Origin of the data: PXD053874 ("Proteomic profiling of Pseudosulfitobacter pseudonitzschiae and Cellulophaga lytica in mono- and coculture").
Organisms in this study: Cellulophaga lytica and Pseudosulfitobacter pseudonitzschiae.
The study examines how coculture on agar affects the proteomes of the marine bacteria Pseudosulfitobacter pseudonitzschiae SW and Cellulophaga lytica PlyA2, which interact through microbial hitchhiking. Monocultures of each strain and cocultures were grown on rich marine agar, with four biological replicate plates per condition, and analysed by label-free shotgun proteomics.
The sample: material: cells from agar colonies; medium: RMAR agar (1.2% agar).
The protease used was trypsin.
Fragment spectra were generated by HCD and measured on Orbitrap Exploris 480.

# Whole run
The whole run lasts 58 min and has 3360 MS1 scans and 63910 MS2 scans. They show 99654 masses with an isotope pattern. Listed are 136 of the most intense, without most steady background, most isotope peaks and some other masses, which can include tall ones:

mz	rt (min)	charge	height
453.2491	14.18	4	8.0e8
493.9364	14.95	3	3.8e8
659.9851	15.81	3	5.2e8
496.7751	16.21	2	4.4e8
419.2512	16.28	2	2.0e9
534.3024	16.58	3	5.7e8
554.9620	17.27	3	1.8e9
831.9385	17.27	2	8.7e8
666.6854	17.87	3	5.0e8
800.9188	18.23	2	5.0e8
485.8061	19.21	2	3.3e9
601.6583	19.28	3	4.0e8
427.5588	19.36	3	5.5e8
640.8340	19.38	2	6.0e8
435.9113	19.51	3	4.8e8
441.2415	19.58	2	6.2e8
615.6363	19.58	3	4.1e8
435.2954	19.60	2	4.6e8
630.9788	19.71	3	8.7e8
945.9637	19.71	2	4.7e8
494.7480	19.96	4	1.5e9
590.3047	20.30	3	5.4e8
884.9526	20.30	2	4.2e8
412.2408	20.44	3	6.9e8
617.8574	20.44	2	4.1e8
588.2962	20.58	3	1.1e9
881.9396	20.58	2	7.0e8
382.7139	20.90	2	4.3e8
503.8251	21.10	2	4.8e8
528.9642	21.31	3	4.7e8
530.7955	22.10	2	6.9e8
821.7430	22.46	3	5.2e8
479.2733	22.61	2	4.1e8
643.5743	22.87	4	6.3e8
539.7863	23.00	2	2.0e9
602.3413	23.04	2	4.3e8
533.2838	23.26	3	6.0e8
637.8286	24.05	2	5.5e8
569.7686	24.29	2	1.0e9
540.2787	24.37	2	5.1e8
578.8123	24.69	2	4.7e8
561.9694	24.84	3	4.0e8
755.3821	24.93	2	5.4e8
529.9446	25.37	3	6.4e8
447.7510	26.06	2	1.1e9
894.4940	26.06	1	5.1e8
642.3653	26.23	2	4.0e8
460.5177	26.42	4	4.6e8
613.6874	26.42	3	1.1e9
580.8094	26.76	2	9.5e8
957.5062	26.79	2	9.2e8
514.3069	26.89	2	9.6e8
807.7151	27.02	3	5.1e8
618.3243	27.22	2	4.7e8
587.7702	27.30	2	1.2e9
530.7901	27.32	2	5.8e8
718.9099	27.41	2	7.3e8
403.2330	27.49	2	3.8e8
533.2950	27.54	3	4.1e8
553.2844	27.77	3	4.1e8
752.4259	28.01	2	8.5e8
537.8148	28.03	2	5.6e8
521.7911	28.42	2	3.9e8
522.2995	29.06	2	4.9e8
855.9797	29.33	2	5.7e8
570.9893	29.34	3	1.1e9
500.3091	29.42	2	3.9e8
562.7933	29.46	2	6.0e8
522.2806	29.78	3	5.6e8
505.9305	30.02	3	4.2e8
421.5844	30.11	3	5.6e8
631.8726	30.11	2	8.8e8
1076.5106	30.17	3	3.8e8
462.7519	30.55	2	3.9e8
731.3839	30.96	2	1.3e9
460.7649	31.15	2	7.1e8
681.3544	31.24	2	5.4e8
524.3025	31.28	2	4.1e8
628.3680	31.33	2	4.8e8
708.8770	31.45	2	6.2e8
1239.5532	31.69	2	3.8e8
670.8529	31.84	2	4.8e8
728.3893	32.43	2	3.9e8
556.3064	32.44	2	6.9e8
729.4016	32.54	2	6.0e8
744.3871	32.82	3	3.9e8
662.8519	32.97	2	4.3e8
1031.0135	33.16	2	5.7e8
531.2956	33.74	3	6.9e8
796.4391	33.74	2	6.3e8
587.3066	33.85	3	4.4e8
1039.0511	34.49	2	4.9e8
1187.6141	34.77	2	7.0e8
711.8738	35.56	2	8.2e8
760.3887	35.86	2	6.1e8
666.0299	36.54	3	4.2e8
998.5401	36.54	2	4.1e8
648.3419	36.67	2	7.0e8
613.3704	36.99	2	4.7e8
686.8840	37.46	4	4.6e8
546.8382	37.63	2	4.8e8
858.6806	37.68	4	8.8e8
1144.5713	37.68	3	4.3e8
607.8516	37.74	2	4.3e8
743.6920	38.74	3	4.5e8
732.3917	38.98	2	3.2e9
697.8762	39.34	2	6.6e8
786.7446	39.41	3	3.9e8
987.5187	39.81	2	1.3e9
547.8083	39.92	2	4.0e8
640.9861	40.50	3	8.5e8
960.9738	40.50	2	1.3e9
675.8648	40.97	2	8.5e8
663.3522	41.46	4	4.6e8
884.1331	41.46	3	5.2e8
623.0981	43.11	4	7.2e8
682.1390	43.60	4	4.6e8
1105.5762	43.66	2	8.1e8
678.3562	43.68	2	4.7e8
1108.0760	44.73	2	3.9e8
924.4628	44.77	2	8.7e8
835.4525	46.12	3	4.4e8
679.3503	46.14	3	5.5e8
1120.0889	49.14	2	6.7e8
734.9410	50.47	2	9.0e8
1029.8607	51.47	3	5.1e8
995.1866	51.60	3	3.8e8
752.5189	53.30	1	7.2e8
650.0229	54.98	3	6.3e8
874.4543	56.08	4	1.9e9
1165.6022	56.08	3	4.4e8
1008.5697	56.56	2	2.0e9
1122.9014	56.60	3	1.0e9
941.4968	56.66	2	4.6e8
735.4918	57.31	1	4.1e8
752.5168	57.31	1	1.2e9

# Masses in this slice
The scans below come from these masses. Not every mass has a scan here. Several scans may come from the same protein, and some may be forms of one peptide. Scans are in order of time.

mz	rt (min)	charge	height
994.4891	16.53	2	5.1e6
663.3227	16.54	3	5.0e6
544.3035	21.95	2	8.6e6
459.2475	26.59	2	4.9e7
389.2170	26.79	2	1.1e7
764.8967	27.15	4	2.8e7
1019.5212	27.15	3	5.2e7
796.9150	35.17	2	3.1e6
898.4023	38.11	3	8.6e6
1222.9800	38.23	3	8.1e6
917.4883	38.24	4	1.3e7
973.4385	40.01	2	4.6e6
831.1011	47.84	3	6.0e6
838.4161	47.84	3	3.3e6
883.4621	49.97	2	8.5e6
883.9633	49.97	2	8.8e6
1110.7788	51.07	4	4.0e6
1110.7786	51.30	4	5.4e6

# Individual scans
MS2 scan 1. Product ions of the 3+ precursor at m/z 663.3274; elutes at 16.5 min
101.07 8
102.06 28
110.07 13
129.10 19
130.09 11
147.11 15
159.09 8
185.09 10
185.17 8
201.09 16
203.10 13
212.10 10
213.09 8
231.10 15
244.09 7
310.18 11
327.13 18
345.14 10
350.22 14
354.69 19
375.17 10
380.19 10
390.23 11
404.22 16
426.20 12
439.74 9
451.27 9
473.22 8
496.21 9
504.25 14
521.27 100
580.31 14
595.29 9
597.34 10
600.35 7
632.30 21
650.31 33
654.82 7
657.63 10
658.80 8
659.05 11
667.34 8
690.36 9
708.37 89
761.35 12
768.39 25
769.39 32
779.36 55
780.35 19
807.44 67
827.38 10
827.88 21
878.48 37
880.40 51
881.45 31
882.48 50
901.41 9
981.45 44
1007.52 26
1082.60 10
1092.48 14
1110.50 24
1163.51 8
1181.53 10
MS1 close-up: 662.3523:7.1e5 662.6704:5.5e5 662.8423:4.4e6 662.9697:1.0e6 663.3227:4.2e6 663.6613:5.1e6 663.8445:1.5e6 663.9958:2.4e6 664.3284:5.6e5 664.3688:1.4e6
Labelled peaks: 147.11 (y1) | 310.18 (y2) | 521.27 (y4) | 650.31 (y5) | 779.36 (y6) | 880.40 (y7) | 981.45 (y8) | 1110.50 (y9) | 1181.53 (y10) | 350.22 (b3) | 451.27 (b4) | 580.31 (b5) | 708.37 (b6) | 354.69 (b6(2+)) | 807.44 (b7) | 404.22 (b7(2+)) | 878.48 (b8) | 439.74 (b8(2+)) | 1007.52 (b9) | 129.10 (y1-18) | 130.09 (y1-17) | 504.25 (y4-17) | 632.30 (y5-18) | 761.35 (y6-18) | 1092.48 (y9-18) | 1163.51 (y10-18) | 690.36 (b6-18) | 185.17 (a2) | 185.09 (int. TT-18) | 201.09 (int. AE) | 203.10 (int. TT) | 212.10 (int. PN) | 213.09 (int. TE-18) | 231.10 (int. TE) | 375.17 (int. PNY) | 496.21 (int. HTEQ) | 101.07 (Imm-Q) | 102.06 (Imm-E) | 110.07 (Imm-H)
Assignment: VIHTEQVAETTEEPNYK
Chance of being right: 0.99
Source protein: Thiol peroxidase (tpx, F0RDA7)

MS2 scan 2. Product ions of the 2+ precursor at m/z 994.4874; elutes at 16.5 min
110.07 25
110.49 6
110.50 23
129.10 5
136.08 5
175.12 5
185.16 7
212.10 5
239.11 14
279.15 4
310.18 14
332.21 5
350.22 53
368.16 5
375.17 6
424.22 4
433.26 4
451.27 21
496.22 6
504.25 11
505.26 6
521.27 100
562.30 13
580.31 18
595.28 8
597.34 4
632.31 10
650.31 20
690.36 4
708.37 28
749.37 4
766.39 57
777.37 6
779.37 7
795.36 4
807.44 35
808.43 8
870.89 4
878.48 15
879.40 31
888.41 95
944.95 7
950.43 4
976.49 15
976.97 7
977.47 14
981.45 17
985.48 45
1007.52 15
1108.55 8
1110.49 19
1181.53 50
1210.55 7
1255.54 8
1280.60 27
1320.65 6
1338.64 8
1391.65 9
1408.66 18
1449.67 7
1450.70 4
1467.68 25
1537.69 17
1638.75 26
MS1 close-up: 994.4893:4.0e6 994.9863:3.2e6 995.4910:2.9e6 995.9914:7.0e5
Same neutral mass as scan 1, in a different charge state and at about the same time. The peaks in common include that scan's b8, b9, y2, y4, y5, y8, y9 and y10.
Labelled peaks: 310.18 (y2) | 424.22 (y3) | 521.27 (y4) | 650.31 (y5) | 981.45 (y8) | 1110.49 (y9) | 1181.53 (y10) | 1280.60 (y11) | 1408.66 (y12) | 1537.69 (y13) | 1638.75 (y14) | 888.41 (y15(2+)) | 944.95 (y16(2+)) | 350.22 (b3) | 451.27 (b4) | 580.31 (b5) | 708.37 (b6) | 807.44 (b7) | 878.48 (b8) | 1007.52 (b9) | 1108.55 (b10) | 1338.64 (b12) | 1467.68 (b13) | 129.10 (y1-18) | 504.25 (y4-17) | 632.31 (y5-18) | 1391.65 (y12-17) | 879.40 (y15-18(2+)) | 332.21 (b3-18) | 433.26 (b4-18) | 562.30 (b5-18) | 690.36 (b6-18) | 1320.65 (b12-18) | 1449.67 (b13-18) | 1450.70 (b13-17) | 185.16 (a2) | 985.48 (precursor-18(2+)) | 212.10 (int. PN) | 239.11 (int. HT) | 368.16 (int. HTE) | 375.17 (int. PNY) | 496.22 (int. HTEQ) | 110.07 (Imm-H) | 136.08 (Imm-Y)
Assignment: VIHTEQVAETTEEPNYK
Chance of being right: 0.99
Source protein: Thiol peroxidase (tpx, F0RDA7)

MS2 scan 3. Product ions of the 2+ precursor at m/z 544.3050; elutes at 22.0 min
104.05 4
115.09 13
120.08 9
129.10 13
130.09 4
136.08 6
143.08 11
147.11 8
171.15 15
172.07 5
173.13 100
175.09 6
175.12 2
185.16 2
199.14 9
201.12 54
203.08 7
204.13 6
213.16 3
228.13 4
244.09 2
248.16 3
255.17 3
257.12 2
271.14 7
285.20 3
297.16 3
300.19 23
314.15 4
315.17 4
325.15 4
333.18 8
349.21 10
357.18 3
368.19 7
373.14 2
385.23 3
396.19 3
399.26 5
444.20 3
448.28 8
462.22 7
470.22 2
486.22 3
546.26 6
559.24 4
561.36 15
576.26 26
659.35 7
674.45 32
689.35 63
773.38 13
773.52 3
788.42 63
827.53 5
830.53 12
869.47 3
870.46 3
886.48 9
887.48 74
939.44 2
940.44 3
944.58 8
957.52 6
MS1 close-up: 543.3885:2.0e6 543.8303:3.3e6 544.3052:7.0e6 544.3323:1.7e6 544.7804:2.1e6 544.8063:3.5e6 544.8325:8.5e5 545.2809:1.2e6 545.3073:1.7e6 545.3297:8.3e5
Labelled peaks: 147.11 (y1) | 204.13 (y2) | 333.18 (y3) | 462.22 (y4) | 576.26 (y5) | 689.35 (y6) | 788.42 (y7) | 887.48 (y8) | 201.12 (b2) | 300.19 (b3) | 399.26 (b4) | 129.10 (y1-18) | 130.09 (y1-17) | 315.17 (y3-18) | 559.24 (y5-17) | 869.47 (y8-18) | 870.46 (y8-17) | 173.13 (a2) | 171.15 (int. VV-28) | 185.16 (int. IV-28) | 199.14 (int. VV) | 213.16 (int. IV) | 228.13 (int. LN) | 244.09 (int. NE) | 357.18 (int. LNE) | 373.14 (int. NEE) | 486.22 (int. LNEE)
Assignment: SIVVLNEEGK
Chance of being right: 0.99
Source protein: Thiol peroxidase (tpx, F0RDA7)
Further peaks fit a co-eluting peptide: MALNLNEQR/2 at m/z 544.78, with 175.12 (y1) | 203.08 (b2) | 546.26 (y4) | 659.35 (y5) | 886.48 (y7) | 957.52 (y8)

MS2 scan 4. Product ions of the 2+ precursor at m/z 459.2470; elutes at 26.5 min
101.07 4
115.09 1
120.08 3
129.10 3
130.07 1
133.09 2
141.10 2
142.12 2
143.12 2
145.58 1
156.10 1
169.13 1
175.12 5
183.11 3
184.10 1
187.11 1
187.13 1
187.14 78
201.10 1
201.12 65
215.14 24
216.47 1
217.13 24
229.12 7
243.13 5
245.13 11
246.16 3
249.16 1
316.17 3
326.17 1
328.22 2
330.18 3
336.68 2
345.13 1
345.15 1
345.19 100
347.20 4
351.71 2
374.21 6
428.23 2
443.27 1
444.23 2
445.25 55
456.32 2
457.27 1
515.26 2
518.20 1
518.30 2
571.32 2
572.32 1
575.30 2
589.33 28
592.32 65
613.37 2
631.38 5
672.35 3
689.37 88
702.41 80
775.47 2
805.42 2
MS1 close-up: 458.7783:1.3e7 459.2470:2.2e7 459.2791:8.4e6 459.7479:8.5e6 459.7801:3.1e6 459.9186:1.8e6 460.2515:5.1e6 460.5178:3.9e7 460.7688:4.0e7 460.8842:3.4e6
Labelled peaks: 175.12 (y1) | 246.16 (y2) | 374.21 (y3) | 445.25 (y4) | 592.32 (y5) | 689.37 (y6) | 345.19 (y6(2+)) | 229.12 (b2) | 326.17 (b3) | 428.23 (y4-17) | 575.30 (y5-17) | 336.68 (y6-17(2+)) | 201.12 (a2) | 217.13 (int. PF-28) | 245.13 (int. PF) | 316.17 (int. PFA) | 444.23 (int. PFAQ) | 515.26 (int. PFAQA) | 101.07 (Imm-Q) | 120.08 (Imm-F)
Assignment: DLPFAQAR
Chance of being right: 0.99
Source protein: Thiol peroxidase (tpx, F0RDA7)

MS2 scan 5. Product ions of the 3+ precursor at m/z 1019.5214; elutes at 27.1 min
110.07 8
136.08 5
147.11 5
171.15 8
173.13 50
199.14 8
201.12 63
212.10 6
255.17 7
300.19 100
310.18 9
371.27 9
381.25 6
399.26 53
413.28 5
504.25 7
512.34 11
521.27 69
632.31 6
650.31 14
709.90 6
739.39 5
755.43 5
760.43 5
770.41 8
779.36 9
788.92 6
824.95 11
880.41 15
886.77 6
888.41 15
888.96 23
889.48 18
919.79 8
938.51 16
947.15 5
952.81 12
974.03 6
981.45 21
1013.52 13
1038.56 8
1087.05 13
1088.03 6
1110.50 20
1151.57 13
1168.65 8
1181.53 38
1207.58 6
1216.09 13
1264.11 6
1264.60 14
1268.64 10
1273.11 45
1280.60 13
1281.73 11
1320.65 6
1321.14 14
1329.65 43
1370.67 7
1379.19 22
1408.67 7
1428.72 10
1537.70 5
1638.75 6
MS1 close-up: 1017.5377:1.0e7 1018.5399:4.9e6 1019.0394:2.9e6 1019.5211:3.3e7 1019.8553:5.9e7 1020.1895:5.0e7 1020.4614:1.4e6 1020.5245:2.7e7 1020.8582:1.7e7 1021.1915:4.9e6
Relative to scan 1, the neutral mass is about 1068.58 Da heavier. Shared peaks include that scan's y2, y4, y5, y6, y7, y8, y9 and y10. Shifted by that mass, divided by the ion's charge: scan 1's b7(2+) to 938.51 (b17(2+) here), b8(2+) to 974.03 (b18(2+) here).
Labelled peaks: 147.11 (y1) | 310.18 (y2) | 521.27 (y4) | 650.31 (y5) | 779.36 (y6) | 880.41 (y7) | 981.45 (y8) | 1110.50 (y9) | 1181.53 (y10) | 1280.60 (y11) | 1408.67 (y12) | 1537.70 (y13) | 1638.75 (y14) | 888.41 (y15(2+)) | 1087.05 (y19(2+)) | 1151.57 (y20(2+)) | 1216.09 (y21(2+)) | 1273.11 (y22(2+)) | 1329.65 (y23(2+)) | 1379.19 (y24(2+)) | 919.79 (y24(3+)) | 1428.72 (y25(2+)) | 952.81 (y25(3+)) | 201.12 (b2) | 300.19 (b3) | 399.26 (b4) | 512.34 (b5) | 755.43 (b7) | 1281.73 (b12) | 709.90 (b13(2+)) | 760.43 (b14(2+)) | 824.95 (b15(2+)) | 938.51 (b17(2+)) | 974.03 (b18(2+)) | 1038.56 (b19(2+)) | 1268.64 (b23(2+)) | 504.25 (y4-17) | 632.31 (y5-18) | 1207.58 (y21-17(2+)) | 1264.11 (y22-18(2+)) | 1264.60 (y22-17(2+)) | 1320.65 (y23-18(2+)) | 1321.14 (y23-17(2+)) | 1370.67 (y24-17(2+)) | 381.25 (b4-18) | 173.13 (a2) | 371.27 (a4) | 1013.52 (precursor-18(3+)) | 171.15 (int. VV-28) | 199.14 (int. VV) | 212.10 (int. PN) | 110.07 (Imm-H) | 136.08 (Imm-Y)
Assignment: SIVVLNEEGKVIHTEQVAETTEEPNYK
Chance of being right: 0.99
Source protein: Thiol peroxidase (tpx, F0RDA7)

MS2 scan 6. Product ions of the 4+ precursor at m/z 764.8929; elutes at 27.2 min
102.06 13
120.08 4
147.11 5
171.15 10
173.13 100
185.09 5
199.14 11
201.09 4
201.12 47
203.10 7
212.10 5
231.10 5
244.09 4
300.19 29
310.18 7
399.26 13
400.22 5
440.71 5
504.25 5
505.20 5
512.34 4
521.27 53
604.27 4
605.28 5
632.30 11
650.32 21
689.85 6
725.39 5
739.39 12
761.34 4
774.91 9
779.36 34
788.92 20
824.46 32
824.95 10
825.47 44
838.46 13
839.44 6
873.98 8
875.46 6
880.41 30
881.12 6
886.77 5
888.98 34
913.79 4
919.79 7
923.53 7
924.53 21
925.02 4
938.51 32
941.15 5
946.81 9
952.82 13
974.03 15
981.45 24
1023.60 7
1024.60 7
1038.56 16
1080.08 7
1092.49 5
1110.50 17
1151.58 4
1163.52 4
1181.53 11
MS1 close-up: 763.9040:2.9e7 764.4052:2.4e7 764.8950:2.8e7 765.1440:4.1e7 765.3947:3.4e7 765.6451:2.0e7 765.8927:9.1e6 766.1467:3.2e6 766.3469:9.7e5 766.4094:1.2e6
The same neutral mass as scan 5, at another charge and at about the same time. The peaks in common include that scan's y5, y6, y7, y8, y9, y10, y24(3+) and y25(3+).
Labelled peaks: 147.11 (y1) | 310.18 (y2) | 521.27 (y4) | 650.32 (y5) | 779.36 (y6) | 880.41 (y7) | 440.71 (y7(2+)) | 981.45 (y8) | 1110.50 (y9) | 1181.53 (y10) | 886.77 (y23(3+)) | 919.79 (y24(3+)) | 952.82 (y25(3+)) | 201.12 (b2) | 300.19 (b3) | 399.26 (b4) | 512.34 (b5) | 824.95 (b15(2+)) | 888.98 (b16(2+)) | 938.51 (b17(2+)) | 974.03 (b18(2+)) | 1038.56 (b19(2+)) | 504.25 (y4-17) | 632.30 (y5-18) | 761.34 (y6-18) | 1092.49 (y9-18) | 1163.52 (y10-18) | 1080.08 (b20-18(2+)) | 173.13 (a2) | 171.15 (int. VV-28) | 185.09 (int. TT-18) | 199.14 (int. VV) | 201.09 (int. AE) | 203.10 (int. TT) | 212.10 (int. PN) | 231.10 (int. TE) | 244.09 (int. NE) | 102.06 (Imm-E)
Assignment: SIVVLNEEGKVIHTEQVAETTEEPNYK
Chance of being right: 0.99
Source protein: Thiol peroxidase (tpx, F0RDA7)

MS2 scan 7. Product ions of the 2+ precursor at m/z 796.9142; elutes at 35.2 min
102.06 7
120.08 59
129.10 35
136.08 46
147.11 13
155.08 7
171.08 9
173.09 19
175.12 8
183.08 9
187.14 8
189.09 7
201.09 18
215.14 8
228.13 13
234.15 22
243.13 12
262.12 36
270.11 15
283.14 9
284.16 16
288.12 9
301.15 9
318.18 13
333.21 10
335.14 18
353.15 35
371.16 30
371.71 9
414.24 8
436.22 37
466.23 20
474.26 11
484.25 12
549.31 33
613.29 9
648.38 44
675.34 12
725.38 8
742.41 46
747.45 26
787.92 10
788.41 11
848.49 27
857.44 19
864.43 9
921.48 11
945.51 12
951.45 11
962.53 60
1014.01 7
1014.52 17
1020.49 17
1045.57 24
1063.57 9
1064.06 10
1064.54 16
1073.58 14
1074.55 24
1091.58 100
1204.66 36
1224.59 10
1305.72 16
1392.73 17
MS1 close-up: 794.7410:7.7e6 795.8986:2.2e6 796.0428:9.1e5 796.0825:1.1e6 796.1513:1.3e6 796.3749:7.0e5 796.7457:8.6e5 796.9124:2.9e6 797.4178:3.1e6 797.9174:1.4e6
Labelled peaks: 147.11 (y1) | 234.15 (y2) | 333.21 (y3) | 436.22 (y4) | 549.31 (y5) | 648.38 (y6) | 747.45 (y7) | 848.49 (y8) | 962.53 (y9) | 1091.58 (y10) | 1204.66 (y11) | 1305.72 (y12) | 1392.73 (y13) | 201.09 (b2) | 288.12 (b3) | 129.10 (y1-18) | 945.51 (y9-17) | 1073.58 (y10-18) | 1074.55 (y10-17) | 183.08 (b2-18) | 270.11 (b3-18) | 371.16 (b4-18) | 484.25 (b5-18) | 613.29 (b6-18) | 102.06 (a1) | 173.09 (a2) | 171.08 (int. ST-18) | 187.14 (int. TL-28) | 189.09 (int. ST) | 215.14 (int. TL) | 243.13 (int. LE) | 414.24 (int. NTVV)
Assignment: EASTLENTVVLCVSK
Chance of being right: 0.90
Source protein: Thiol peroxidase (tpx, F0RDA7)

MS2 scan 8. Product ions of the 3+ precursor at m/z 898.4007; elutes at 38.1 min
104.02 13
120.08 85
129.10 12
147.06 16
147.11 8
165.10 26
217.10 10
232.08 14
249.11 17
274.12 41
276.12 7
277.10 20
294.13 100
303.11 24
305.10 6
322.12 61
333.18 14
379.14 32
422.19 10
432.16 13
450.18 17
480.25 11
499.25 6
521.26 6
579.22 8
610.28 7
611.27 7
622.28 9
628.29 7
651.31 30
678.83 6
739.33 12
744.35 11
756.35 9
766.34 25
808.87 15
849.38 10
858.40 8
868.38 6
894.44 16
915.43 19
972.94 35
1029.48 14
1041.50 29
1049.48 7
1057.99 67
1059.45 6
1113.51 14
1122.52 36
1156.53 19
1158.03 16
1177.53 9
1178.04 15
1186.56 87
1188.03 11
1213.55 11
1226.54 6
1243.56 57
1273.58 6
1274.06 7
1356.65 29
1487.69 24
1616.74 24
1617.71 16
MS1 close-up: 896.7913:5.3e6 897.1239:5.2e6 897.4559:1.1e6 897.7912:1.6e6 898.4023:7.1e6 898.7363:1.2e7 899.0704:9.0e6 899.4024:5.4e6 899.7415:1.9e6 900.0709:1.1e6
Labelled peaks: 147.11 (y1) | 333.18 (y3) | 480.25 (y4) | 651.31 (y6) | 766.34 (y7) | 894.44 (y8) | 1041.50 (y9) | 521.26 (y9(2+)) | 1156.53 (y10) | 1243.56 (y11) | 622.28 (y11(2+)) | 1356.65 (y12) | 678.83 (y12(2+)) | 1487.69 (y13) | 744.35 (y13(2+)) | 1616.74 (y14) | 808.87 (y14(2+)) | 858.40 (y15(2+)) | 915.43 (y16(2+)) | 972.94 (y17(2+)) | 1029.48 (y18(2+)) | 1057.99 (y19(2+)) | 1122.52 (y20(2+)) | 1158.03 (y21(2+)) | 1186.56 (y22(2+)) | 1273.58 (y23(2+)) | 849.38 (y23(3+)) | 322.12 (b2) | 379.14 (b3) | 450.18 (b4) | 579.22 (b5) | 1274.06 (b23(2+)) | 129.10 (y1-18) | 1226.54 (y11-17) | 1049.48 (y19-17(2+)) | 1113.51 (y20-18(2+)) | 1177.53 (y22-18(2+)) | 1178.04 (y22-17(2+)) | 1059.45 (b10-18) | 294.13 (a2) | 422.19 (a4) | 232.08 (int. C[+71.0371]G) | 303.11 (int. C[+71.0371]GA) | 432.16 (int. C[+71.0371]GAE) | 120.08 (Imm-F)
Assignment: FC[+71.0371]GAEGLDNVEMLSDFKDGNFGEK
Chance of being right: 0.90
Source protein: Thiol peroxidase (tpx, F0RDA7)

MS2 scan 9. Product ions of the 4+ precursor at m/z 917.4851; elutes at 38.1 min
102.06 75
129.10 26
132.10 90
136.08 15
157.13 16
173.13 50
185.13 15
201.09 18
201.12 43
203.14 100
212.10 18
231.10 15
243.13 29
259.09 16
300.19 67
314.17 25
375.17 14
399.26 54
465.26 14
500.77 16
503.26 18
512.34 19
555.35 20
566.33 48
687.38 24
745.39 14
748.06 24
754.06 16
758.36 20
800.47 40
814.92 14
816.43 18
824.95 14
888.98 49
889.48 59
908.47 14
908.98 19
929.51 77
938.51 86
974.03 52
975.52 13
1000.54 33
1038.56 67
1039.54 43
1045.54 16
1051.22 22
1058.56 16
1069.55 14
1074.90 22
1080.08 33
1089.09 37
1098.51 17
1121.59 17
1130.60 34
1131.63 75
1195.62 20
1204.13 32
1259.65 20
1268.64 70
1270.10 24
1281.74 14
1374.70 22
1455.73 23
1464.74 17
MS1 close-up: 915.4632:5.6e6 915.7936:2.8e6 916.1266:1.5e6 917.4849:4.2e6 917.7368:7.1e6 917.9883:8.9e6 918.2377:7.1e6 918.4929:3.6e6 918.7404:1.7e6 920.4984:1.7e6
Relative to scan 6, the neutral mass is about 610.37 Da heavier. Shared peaks include scan 6's b3, b4, b5, b15(2+), b16(2+), b17(2+), b18(2+) and b19(2+). Shifted by that mass: scan 6's y4 to 1131.63 (y10 here).
Labelled peaks: 132.10 (y1) | 203.14 (y2) | 1131.63 (y10) | 566.33 (y10(2+)) | 201.12 (b2) | 300.19 (b3) | 399.26 (b4) | 512.34 (b5) | 1281.74 (b12) | 824.95 (b15(2+)) | 888.98 (b16(2+)) | 938.51 (b17(2+)) | 974.03 (b18(2+)) | 1038.56 (b19(2+)) | 1089.09 (b20(2+)) | 1204.13 (b22(2+)) | 1268.64 (b23(2+)) | 1455.73 (b26(2+)) | 1051.22 (b28(3+)) | 1074.90 (b29(3+)) | 185.13 (y2-18) | 314.17 (y3-18) | 816.43 (b15-17(2+)) | 929.51 (b17-18(2+)) | 1080.08 (b20-18(2+)) | 1130.60 (b21-18(2+)) | 1195.62 (b22-17(2+)) | 1259.65 (b23-18(2+)) | 173.13 (a2) | 201.09 (int. AE) | 212.10 (int. PN) | 231.10 (int. TE) | 243.13 (int. LE) | 259.09 (int. EE) | 375.17 (int. PNY) | 503.26 (int. PNYK) | 687.38 (int. PNYKLA) | 102.06 (Imm-E) | 136.08 (Imm-Y) | 889.48 (b16(2+)+i)
Assignment: SIVVLNEEGKVIHTEQVAETTEEPNYKLALEAL
Chance of being right: 0.99
Source protein: Thiol peroxidase (tpx, F0RDA7)

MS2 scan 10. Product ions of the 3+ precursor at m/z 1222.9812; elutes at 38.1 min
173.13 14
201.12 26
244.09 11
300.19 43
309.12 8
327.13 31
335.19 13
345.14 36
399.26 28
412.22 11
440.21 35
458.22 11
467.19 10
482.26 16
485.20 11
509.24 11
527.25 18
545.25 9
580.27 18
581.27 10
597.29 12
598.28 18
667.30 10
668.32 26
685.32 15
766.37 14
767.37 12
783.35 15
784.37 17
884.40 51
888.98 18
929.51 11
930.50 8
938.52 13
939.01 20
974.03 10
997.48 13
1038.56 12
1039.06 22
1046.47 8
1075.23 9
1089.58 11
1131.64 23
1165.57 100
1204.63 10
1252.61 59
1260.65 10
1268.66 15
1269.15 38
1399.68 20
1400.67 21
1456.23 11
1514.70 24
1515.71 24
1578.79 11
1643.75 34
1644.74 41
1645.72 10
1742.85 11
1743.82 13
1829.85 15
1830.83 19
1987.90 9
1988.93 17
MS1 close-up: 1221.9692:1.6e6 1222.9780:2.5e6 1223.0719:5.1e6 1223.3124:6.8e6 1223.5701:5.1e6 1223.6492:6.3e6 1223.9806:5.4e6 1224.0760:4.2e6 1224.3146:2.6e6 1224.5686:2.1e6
Same neutral mass as scan 9, in a different charge state and at about the same time. Shared peaks include scan 9's b2, b3, b4, b16(2+), b17(2+), b18(2+), b19(2+) and y10.
Labelled peaks: 1131.64 (y10) | 201.12 (b2) | 300.19 (b3) | 399.26 (b4) | 888.98 (b16(2+)) | 938.52 (b17(2+)) | 974.03 (b18(2+)) | 1038.56 (b19(2+)) | 929.51 (b17-18(2+)) | 173.13 (a2) | 939.01 (b17(2+)+i)
Assignment: SIVVLNEEGKVIHTEQVAETTEEPNYKLALEAL
Chance of being right: 0.90
Source protein: Thiol peroxidase (tpx, F0RDA7)

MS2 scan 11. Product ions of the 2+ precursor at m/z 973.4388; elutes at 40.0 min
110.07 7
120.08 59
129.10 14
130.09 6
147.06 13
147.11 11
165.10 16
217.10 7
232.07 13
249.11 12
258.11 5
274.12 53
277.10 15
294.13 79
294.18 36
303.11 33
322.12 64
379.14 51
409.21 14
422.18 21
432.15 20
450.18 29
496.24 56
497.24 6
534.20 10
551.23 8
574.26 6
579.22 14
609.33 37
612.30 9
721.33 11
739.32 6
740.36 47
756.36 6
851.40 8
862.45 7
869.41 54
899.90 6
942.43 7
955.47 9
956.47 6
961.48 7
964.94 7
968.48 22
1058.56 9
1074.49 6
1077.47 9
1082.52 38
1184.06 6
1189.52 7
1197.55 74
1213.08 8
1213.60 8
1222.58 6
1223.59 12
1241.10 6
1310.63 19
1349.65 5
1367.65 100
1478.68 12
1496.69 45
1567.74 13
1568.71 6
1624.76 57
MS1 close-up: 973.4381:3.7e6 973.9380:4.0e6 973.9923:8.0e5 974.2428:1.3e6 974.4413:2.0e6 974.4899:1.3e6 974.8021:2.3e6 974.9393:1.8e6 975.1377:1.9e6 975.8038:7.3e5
Relative to scan 8, the neutral mass is about 747.32 Da lighter. Recurring here: that scan's b2, b3, b4, b5 and y1. Shifted by that mass: that scan's y9 to 294.18 (y2 here), y10 to 409.21 (y3 here), y11 to 496.24 (y4 here), y12 to 609.33 (y5 here), y13 to 740.36 (y6 here).
Labelled peaks: 147.11 (y1) | 294.18 (y2) | 409.21 (y3) | 496.24 (y4) | 609.33 (y5) | 740.36 (y6) | 869.41 (y7) | 968.48 (y8) | 1082.52 (y9) | 1197.55 (y10) | 1310.63 (y11) | 1367.65 (y12) | 1496.69 (y13) | 1567.74 (y14) | 1624.76 (y15) | 899.90 (y16(2+)) | 322.12 (b2) | 379.14 (b3) | 450.18 (b4) | 579.22 (b5) | 1077.47 (b10) | 129.10 (y1-18) | 130.09 (y1-17) | 851.40 (y7-18) | 1349.65 (y12-18) | 1478.68 (y13-18) | 294.13 (a2) | 422.18 (a4) | 551.23 (a5) | 232.07 (int. C[+71.0371]G) | 258.11 (int. GAE) | 303.11 (int. C[+71.0371]GA) | 432.15 (int. C[+71.0371]GAE) | 120.08 (Imm-F)
Assignment: FC[+71.0371]GAEGLDNVEMLSDFK
Chance of being right: 0.90
Source protein: Thiol peroxidase (tpx, F0RDA7)

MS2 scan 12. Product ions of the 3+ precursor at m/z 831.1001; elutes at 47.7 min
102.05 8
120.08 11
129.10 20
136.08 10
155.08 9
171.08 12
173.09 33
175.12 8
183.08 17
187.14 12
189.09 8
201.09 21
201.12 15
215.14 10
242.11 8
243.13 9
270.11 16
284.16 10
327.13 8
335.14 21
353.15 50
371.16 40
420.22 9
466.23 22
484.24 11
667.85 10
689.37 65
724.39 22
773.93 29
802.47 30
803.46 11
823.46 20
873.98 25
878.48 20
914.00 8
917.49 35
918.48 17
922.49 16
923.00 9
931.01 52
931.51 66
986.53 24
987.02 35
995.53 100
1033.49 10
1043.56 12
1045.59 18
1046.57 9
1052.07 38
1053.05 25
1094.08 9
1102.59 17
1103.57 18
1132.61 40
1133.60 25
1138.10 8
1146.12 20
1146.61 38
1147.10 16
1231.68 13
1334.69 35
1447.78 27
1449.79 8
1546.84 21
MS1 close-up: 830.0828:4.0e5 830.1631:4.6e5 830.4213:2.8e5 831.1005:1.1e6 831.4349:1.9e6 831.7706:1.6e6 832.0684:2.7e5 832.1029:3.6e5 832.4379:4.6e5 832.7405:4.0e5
Against scan 7, the neutral mass is about 898.46 Da heavier. Recurring here: scan 7's b2. Moved by the same mass: that scan's y1 to 1045.59 (y9 here), y2 to 1132.61 (y10 here), y3 to 1231.68 (y11 here), y4 to 1334.69 (y12 here), y5 to 1447.78 (y13 here).
Labelled peaks: 175.12 (y1) | 689.37 (y6) | 802.47 (y7) | 917.49 (y8) | 1045.59 (y9) | 1132.61 (y10) | 1231.68 (y11) | 1334.69 (y12) | 667.85 (y12(2+)) | 1447.78 (y13) | 724.39 (y13(2+)) | 1546.84 (y14) | 773.93 (y14(2+)) | 823.46 (y15(2+)) | 873.98 (y16(2+)) | 931.01 (y17(2+)) | 995.53 (y18(2+)) | 1052.07 (y19(2+)) | 1102.59 (y20(2+)) | 1146.12 (y21(2+)) | 201.09 (b2) | 922.49 (y17-17(2+)) | 986.53 (y18-18(2+)) | 987.02 (y18-17(2+)) | 1043.56 (y19-17(2+)) | 1094.08 (y20-17(2+)) | 183.08 (b2-18) | 270.11 (b3-18) | 371.16 (b4-18) | 484.24 (b5-18) | 102.05 (a1) | 173.09 (a2) | 171.08 (int. ST-18) | 187.14 (int. TL-28) | 189.09 (int. ST) | 201.12 (int. TV) | 215.14 (int. TL) | 243.13 (int. LE) | 120.08 (Imm-F) | 931.51 (y17(2+)+i) | 1146.61 (y21(2+)+i)
Assignment: EASTLENTVVLCVSKDLPFAQAR
Chance of being right: 0.90
Source protein: Thiol peroxidase (tpx, F0RDA7)

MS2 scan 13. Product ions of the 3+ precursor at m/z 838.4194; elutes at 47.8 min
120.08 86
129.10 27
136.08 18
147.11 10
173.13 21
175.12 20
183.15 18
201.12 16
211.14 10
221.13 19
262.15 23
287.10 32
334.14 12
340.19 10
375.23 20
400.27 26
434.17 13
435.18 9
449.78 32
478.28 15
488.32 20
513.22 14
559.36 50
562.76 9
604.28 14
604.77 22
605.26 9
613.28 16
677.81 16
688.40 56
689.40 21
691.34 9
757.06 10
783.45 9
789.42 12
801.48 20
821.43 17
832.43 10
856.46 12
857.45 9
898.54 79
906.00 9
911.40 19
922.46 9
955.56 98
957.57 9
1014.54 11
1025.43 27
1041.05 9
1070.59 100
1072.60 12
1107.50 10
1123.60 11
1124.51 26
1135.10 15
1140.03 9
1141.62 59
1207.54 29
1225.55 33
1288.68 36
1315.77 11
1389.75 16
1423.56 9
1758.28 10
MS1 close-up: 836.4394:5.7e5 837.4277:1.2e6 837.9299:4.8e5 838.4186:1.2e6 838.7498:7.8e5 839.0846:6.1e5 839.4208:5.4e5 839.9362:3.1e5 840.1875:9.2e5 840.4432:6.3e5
Labelled peaks: 175.12 (y1) | 262.15 (y2) | 375.23 (y3) | 488.32 (y4) | 559.36 (y5) | 688.40 (y6) | 801.48 (y7) | 898.54 (y8) | 449.78 (y8(2+)) | 955.56 (y9) | 478.28 (y9(2+)) | 1070.59 (y10) | 1141.62 (y11) | 1288.68 (y12) | 1389.75 (y13) | 287.10 (b3) | 434.17 (b4) | 911.40 (b8) | 1025.43 (b9) | 513.22 (b9(2+)) | 1124.51 (b10) | 562.76 (b10(2+)) | 1225.55 (b11) | 613.28 (b11(2+)) | 1123.60 (y11-18) | 1207.54 (b11-18) | 604.28 (b11-18(2+)) | 604.77 (b11-17(2+)) | 677.81 (b12-18(2+)) | 832.43 (precursor-18(3+)) | 173.13 (int. VT-28) | 183.15 (int. PL-28) | 201.12 (int. VT) | 211.14 (int. PL) | 334.14 (int. FGE) | 340.19 (int. PLE) | 120.08 (Imm-F) | 136.08 (Imm-Y)
Assignment: DGNFGEKYNVTFADGPLEALLSR
Chance of being right: 0.99
Source protein: Thiol peroxidase (tpx, F0RDA7)

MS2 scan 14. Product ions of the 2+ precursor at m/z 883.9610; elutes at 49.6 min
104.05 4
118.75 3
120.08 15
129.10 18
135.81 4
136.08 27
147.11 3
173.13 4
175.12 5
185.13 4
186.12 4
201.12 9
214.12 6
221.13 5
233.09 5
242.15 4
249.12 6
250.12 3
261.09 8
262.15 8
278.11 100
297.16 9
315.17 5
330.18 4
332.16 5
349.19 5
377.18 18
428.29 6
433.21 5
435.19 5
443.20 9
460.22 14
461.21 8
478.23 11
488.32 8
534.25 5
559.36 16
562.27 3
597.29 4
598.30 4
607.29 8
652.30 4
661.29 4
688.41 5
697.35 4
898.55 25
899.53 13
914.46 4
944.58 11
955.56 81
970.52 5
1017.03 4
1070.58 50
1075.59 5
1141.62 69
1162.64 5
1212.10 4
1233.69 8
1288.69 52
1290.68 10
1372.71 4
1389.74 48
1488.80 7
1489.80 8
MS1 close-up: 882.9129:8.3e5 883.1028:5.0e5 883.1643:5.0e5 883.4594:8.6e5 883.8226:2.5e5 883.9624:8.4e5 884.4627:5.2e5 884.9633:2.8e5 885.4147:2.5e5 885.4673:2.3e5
Labelled peaks: 175.12 (y1) | 262.15 (y2) | 488.32 (y4) | 559.36 (y5) | 688.41 (y6) | 898.55 (y8) | 955.56 (y9) | 1070.58 (y10) | 1141.62 (y11) | 1288.69 (y12) | 1389.74 (y13) | 1488.80 (y14) | 278.11 (b2) | 377.18 (b3) | 478.23 (b4) | 1372.71 (y13-17) | 261.09 (b2-17) | 460.22 (b4-18) | 461.21 (b4-17) | 607.29 (b5-18) | 250.12 (a2) | 349.19 (a3) | 173.13 (int. VT-28) | 185.13 (int. AL) | 186.12 (int. NV-28) | 201.12 (int. VT) | 214.12 (int. NV) | 221.13 (int. TF-28) | 249.12 (int. TF) | 297.16 (int. NVT-18) | 315.17 (int. NVT) | 435.19 (int. TFAD) | 120.08 (Imm-F) | 136.08 (Imm-Y) | 1489.80 (y14+i)
Assignment: YNVTFADGPLEALLSR at M+1
Chance of being right: 0.99
Source protein: Thiol peroxidase (tpx, F0RDA7)

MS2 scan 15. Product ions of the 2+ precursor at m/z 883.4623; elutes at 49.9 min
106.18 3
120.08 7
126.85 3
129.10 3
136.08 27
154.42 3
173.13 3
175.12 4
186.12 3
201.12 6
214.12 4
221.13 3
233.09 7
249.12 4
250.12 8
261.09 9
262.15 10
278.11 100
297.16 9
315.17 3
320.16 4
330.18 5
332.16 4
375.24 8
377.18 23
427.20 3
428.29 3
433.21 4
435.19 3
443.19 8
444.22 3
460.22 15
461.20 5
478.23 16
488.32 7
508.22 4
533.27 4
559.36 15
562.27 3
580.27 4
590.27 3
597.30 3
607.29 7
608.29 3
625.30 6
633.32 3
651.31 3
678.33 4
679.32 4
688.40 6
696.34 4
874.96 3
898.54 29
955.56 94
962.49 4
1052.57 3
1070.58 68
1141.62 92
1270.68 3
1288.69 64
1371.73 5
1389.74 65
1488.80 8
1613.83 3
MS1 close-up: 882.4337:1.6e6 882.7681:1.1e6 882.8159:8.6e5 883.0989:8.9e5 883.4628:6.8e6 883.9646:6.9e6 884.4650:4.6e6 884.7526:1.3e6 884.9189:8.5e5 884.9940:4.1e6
Against scan 13, this peptide measures about 747.33 Da lighter. Recurring here: that scan's y5, y6, y8, y9, y10, y11, y12 and y13. Shifted by that mass: scan 13's b9 to 278.11 (b2 here), b10 to 377.18 (b3 here), b11 to 478.23 (b4 here).
Labelled peaks: 175.12 (y1) | 262.15 (y2) | 375.24 (y3) | 488.32 (y4) | 559.36 (y5) | 688.40 (y6) | 898.54 (y8) | 955.56 (y9) | 1070.58 (y10) | 1141.62 (y11) | 1288.69 (y12) | 1389.74 (y13) | 1488.80 (y14) | 278.11 (b2) | 377.18 (b3) | 478.23 (b4) | 625.30 (b5) | 696.34 (b6) | 1052.57 (y10-18) | 1270.68 (y12-18) | 1371.73 (y13-18) | 261.09 (b2-17) | 460.22 (b4-18) | 461.20 (b4-17) | 607.29 (b5-18) | 678.33 (b6-18) | 679.32 (b6-17) | 250.12 (a2) | 173.13 (int. VT-28) | 186.12 (int. NV-28) | 201.12 (int. VT) | 214.12 (int. NV) | 221.13 (int. TF-28) | 249.12 (int. TF) | 297.16 (int. NVT-18) | 315.17 (int. NVT) | 320.16 (int. TFA) | 435.19 (int. TFAD) | 120.08 (Imm-F) | 136.08 (Imm-Y)
Assignment: YNVTFADGPLEALLSR
Chance of being right: 0.99
Source protein: Thiol peroxidase (tpx, F0RDA7)

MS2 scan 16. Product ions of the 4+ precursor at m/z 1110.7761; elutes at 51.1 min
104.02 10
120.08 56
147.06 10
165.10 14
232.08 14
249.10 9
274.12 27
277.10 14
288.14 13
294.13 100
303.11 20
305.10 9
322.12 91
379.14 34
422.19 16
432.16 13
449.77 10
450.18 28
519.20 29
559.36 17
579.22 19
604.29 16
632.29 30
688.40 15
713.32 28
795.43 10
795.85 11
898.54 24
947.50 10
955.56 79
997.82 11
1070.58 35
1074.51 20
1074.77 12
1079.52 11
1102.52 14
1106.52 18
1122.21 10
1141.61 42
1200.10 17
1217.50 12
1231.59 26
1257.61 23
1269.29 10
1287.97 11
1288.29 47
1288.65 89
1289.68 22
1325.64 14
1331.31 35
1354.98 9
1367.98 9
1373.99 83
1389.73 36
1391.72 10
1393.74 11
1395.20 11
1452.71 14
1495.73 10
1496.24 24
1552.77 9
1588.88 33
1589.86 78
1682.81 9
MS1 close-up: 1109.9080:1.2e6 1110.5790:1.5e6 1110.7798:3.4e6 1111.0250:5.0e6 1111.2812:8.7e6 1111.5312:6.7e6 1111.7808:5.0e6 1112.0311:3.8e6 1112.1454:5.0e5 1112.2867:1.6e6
Against scan 8, this peptide measures about 1746.90 Da heavier. The peaks in common include scan 8's b2, b3, b4 and b5. Shifted by that mass, divided by the ion's charge: scan 8's y11(2+) to 1495.73 (y27(2+) here).
Labelled peaks: 559.36 (y5) | 688.40 (y6) | 898.54 (y8) | 449.77 (y8(2+)) | 955.56 (y9) | 1070.58 (y10) | 1141.61 (y11) | 1389.73 (y13) | 947.50 (y17(2+)) | 1495.73 (y27(2+)) | 1287.97 (y35(3+)) | 322.12 (b2) | 379.14 (b3) | 450.18 (b4) | 579.22 (b5) | 294.13 (a2) | 422.19 (a4) | 1106.52 (precursor-17(4+)) | 303.11 (int. C[+71.0371]GA) | 432.16 (int. C[+71.0371]GAE) | 120.08 (Imm-F) | 1496.24 (y27(2+)+i)
Assignment: FC[+71.0371]GAEGLDNVEMLSDFKDGNFGEKYNVTFADGPLEALLSR
Chance of being right: 0.90
Source protein: Thiol peroxidase (tpx, F0RDA7)

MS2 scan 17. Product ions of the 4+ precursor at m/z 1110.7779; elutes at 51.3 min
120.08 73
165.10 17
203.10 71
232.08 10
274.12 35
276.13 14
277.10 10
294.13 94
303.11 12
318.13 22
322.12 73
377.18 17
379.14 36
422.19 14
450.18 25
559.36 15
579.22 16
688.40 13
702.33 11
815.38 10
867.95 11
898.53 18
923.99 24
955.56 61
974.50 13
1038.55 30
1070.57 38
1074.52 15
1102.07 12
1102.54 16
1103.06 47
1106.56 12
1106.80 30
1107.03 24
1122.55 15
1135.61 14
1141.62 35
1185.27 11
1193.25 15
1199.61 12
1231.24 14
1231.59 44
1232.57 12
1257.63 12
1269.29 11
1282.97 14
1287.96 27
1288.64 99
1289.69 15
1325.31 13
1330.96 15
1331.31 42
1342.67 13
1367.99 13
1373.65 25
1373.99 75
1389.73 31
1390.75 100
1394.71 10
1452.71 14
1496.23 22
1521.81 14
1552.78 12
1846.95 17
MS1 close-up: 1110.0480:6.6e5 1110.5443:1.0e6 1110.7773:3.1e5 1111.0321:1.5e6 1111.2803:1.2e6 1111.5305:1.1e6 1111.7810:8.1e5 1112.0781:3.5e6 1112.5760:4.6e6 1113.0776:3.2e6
The same precursor as scan 16 and at about the same time. Shared peaks include scan 16's y5, y6, y8, y9, y10, y11, y13 and y35(3+).
Labelled peaks: 559.36 (y5) | 688.40 (y6) | 898.53 (y8) | 955.56 (y9) | 1070.57 (y10) | 1141.62 (y11) | 1389.73 (y13) | 1199.61 (y22(2+)) | 1394.71 (y25(2+)) | 1231.24 (y33(3+)) | 1287.96 (y35(3+)) | 1330.96 (y36(3+)) | 1373.65 (y38(3+)) | 322.12 (b2) | 379.14 (b3) | 450.18 (b4) | 579.22 (b5) | 294.13 (a2) | 422.19 (a4) | 303.11 (int. C[+71.0371]GA) | 377.18 (int. YNV) | 120.08 (Imm-F) | 1373.99 (y38(3+)+i)
Assignment: FC[+71.0371]GAEGLDNVEMLSDFKDGNFGEKYNVTFADGPLEALLSR
Chance of being right: 0.90
Source protein: Thiol peroxidase (tpx, F0RDA7)

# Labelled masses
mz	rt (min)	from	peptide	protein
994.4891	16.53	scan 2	VIHTEQVAETTEEPNYK	tpx
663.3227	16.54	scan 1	VIHTEQVAETTEEPNYK	tpx
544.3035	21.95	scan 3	SIVVLNEEGK	tpx
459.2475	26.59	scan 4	DLPFAQAR	tpx
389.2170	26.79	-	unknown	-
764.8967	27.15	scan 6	SIVVLNEEGKVIHTEQVAETTEEPNYK	tpx
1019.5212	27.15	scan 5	SIVVLNEEGKVIHTEQVAETTEEPNYK	tpx
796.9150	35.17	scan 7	EASTLENTVVLCVSK	tpx
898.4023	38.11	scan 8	FC[+71.0371]GAEGLDNVEMLSDFKDGNFGEK	tpx
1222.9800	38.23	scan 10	SIVVLNEEGKVIHTEQVAETTEEPNYKLALEAL	tpx
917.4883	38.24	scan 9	SIVVLNEEGKVIHTEQVAETTEEPNYKLALEAL	tpx
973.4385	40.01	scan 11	FC[+71.0371]GAEGLDNVEMLSDFK	tpx
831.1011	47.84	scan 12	EASTLENTVVLCVSKDLPFAQAR	tpx
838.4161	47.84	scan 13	DGNFGEKYNVTFADGPLEALLSR	tpx
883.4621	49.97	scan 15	YNVTFADGPLEALLSR	tpx
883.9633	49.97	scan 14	YNVTFADGPLEALLSR at M+1	tpx
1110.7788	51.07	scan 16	FC[+71.0371]GAEGLDNVEMLSDFKDGNFGEKYNVTFADGPLEALLSR	tpx
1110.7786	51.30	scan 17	FC[+71.0371]GAEGLDNVEMLSDFKDGNFGEKYNVTFADGPLEALLSR	tpx

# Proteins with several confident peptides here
- Scans 1, 2, 3, 4, 5, 6, 7, 8, 9, 10, 11, 12, 13, 14, 15, 16 and 17: 12 peptides of Thiol peroxidase (tpx, F0RDA7). These scans cover residues 70-165 of its 165 residues.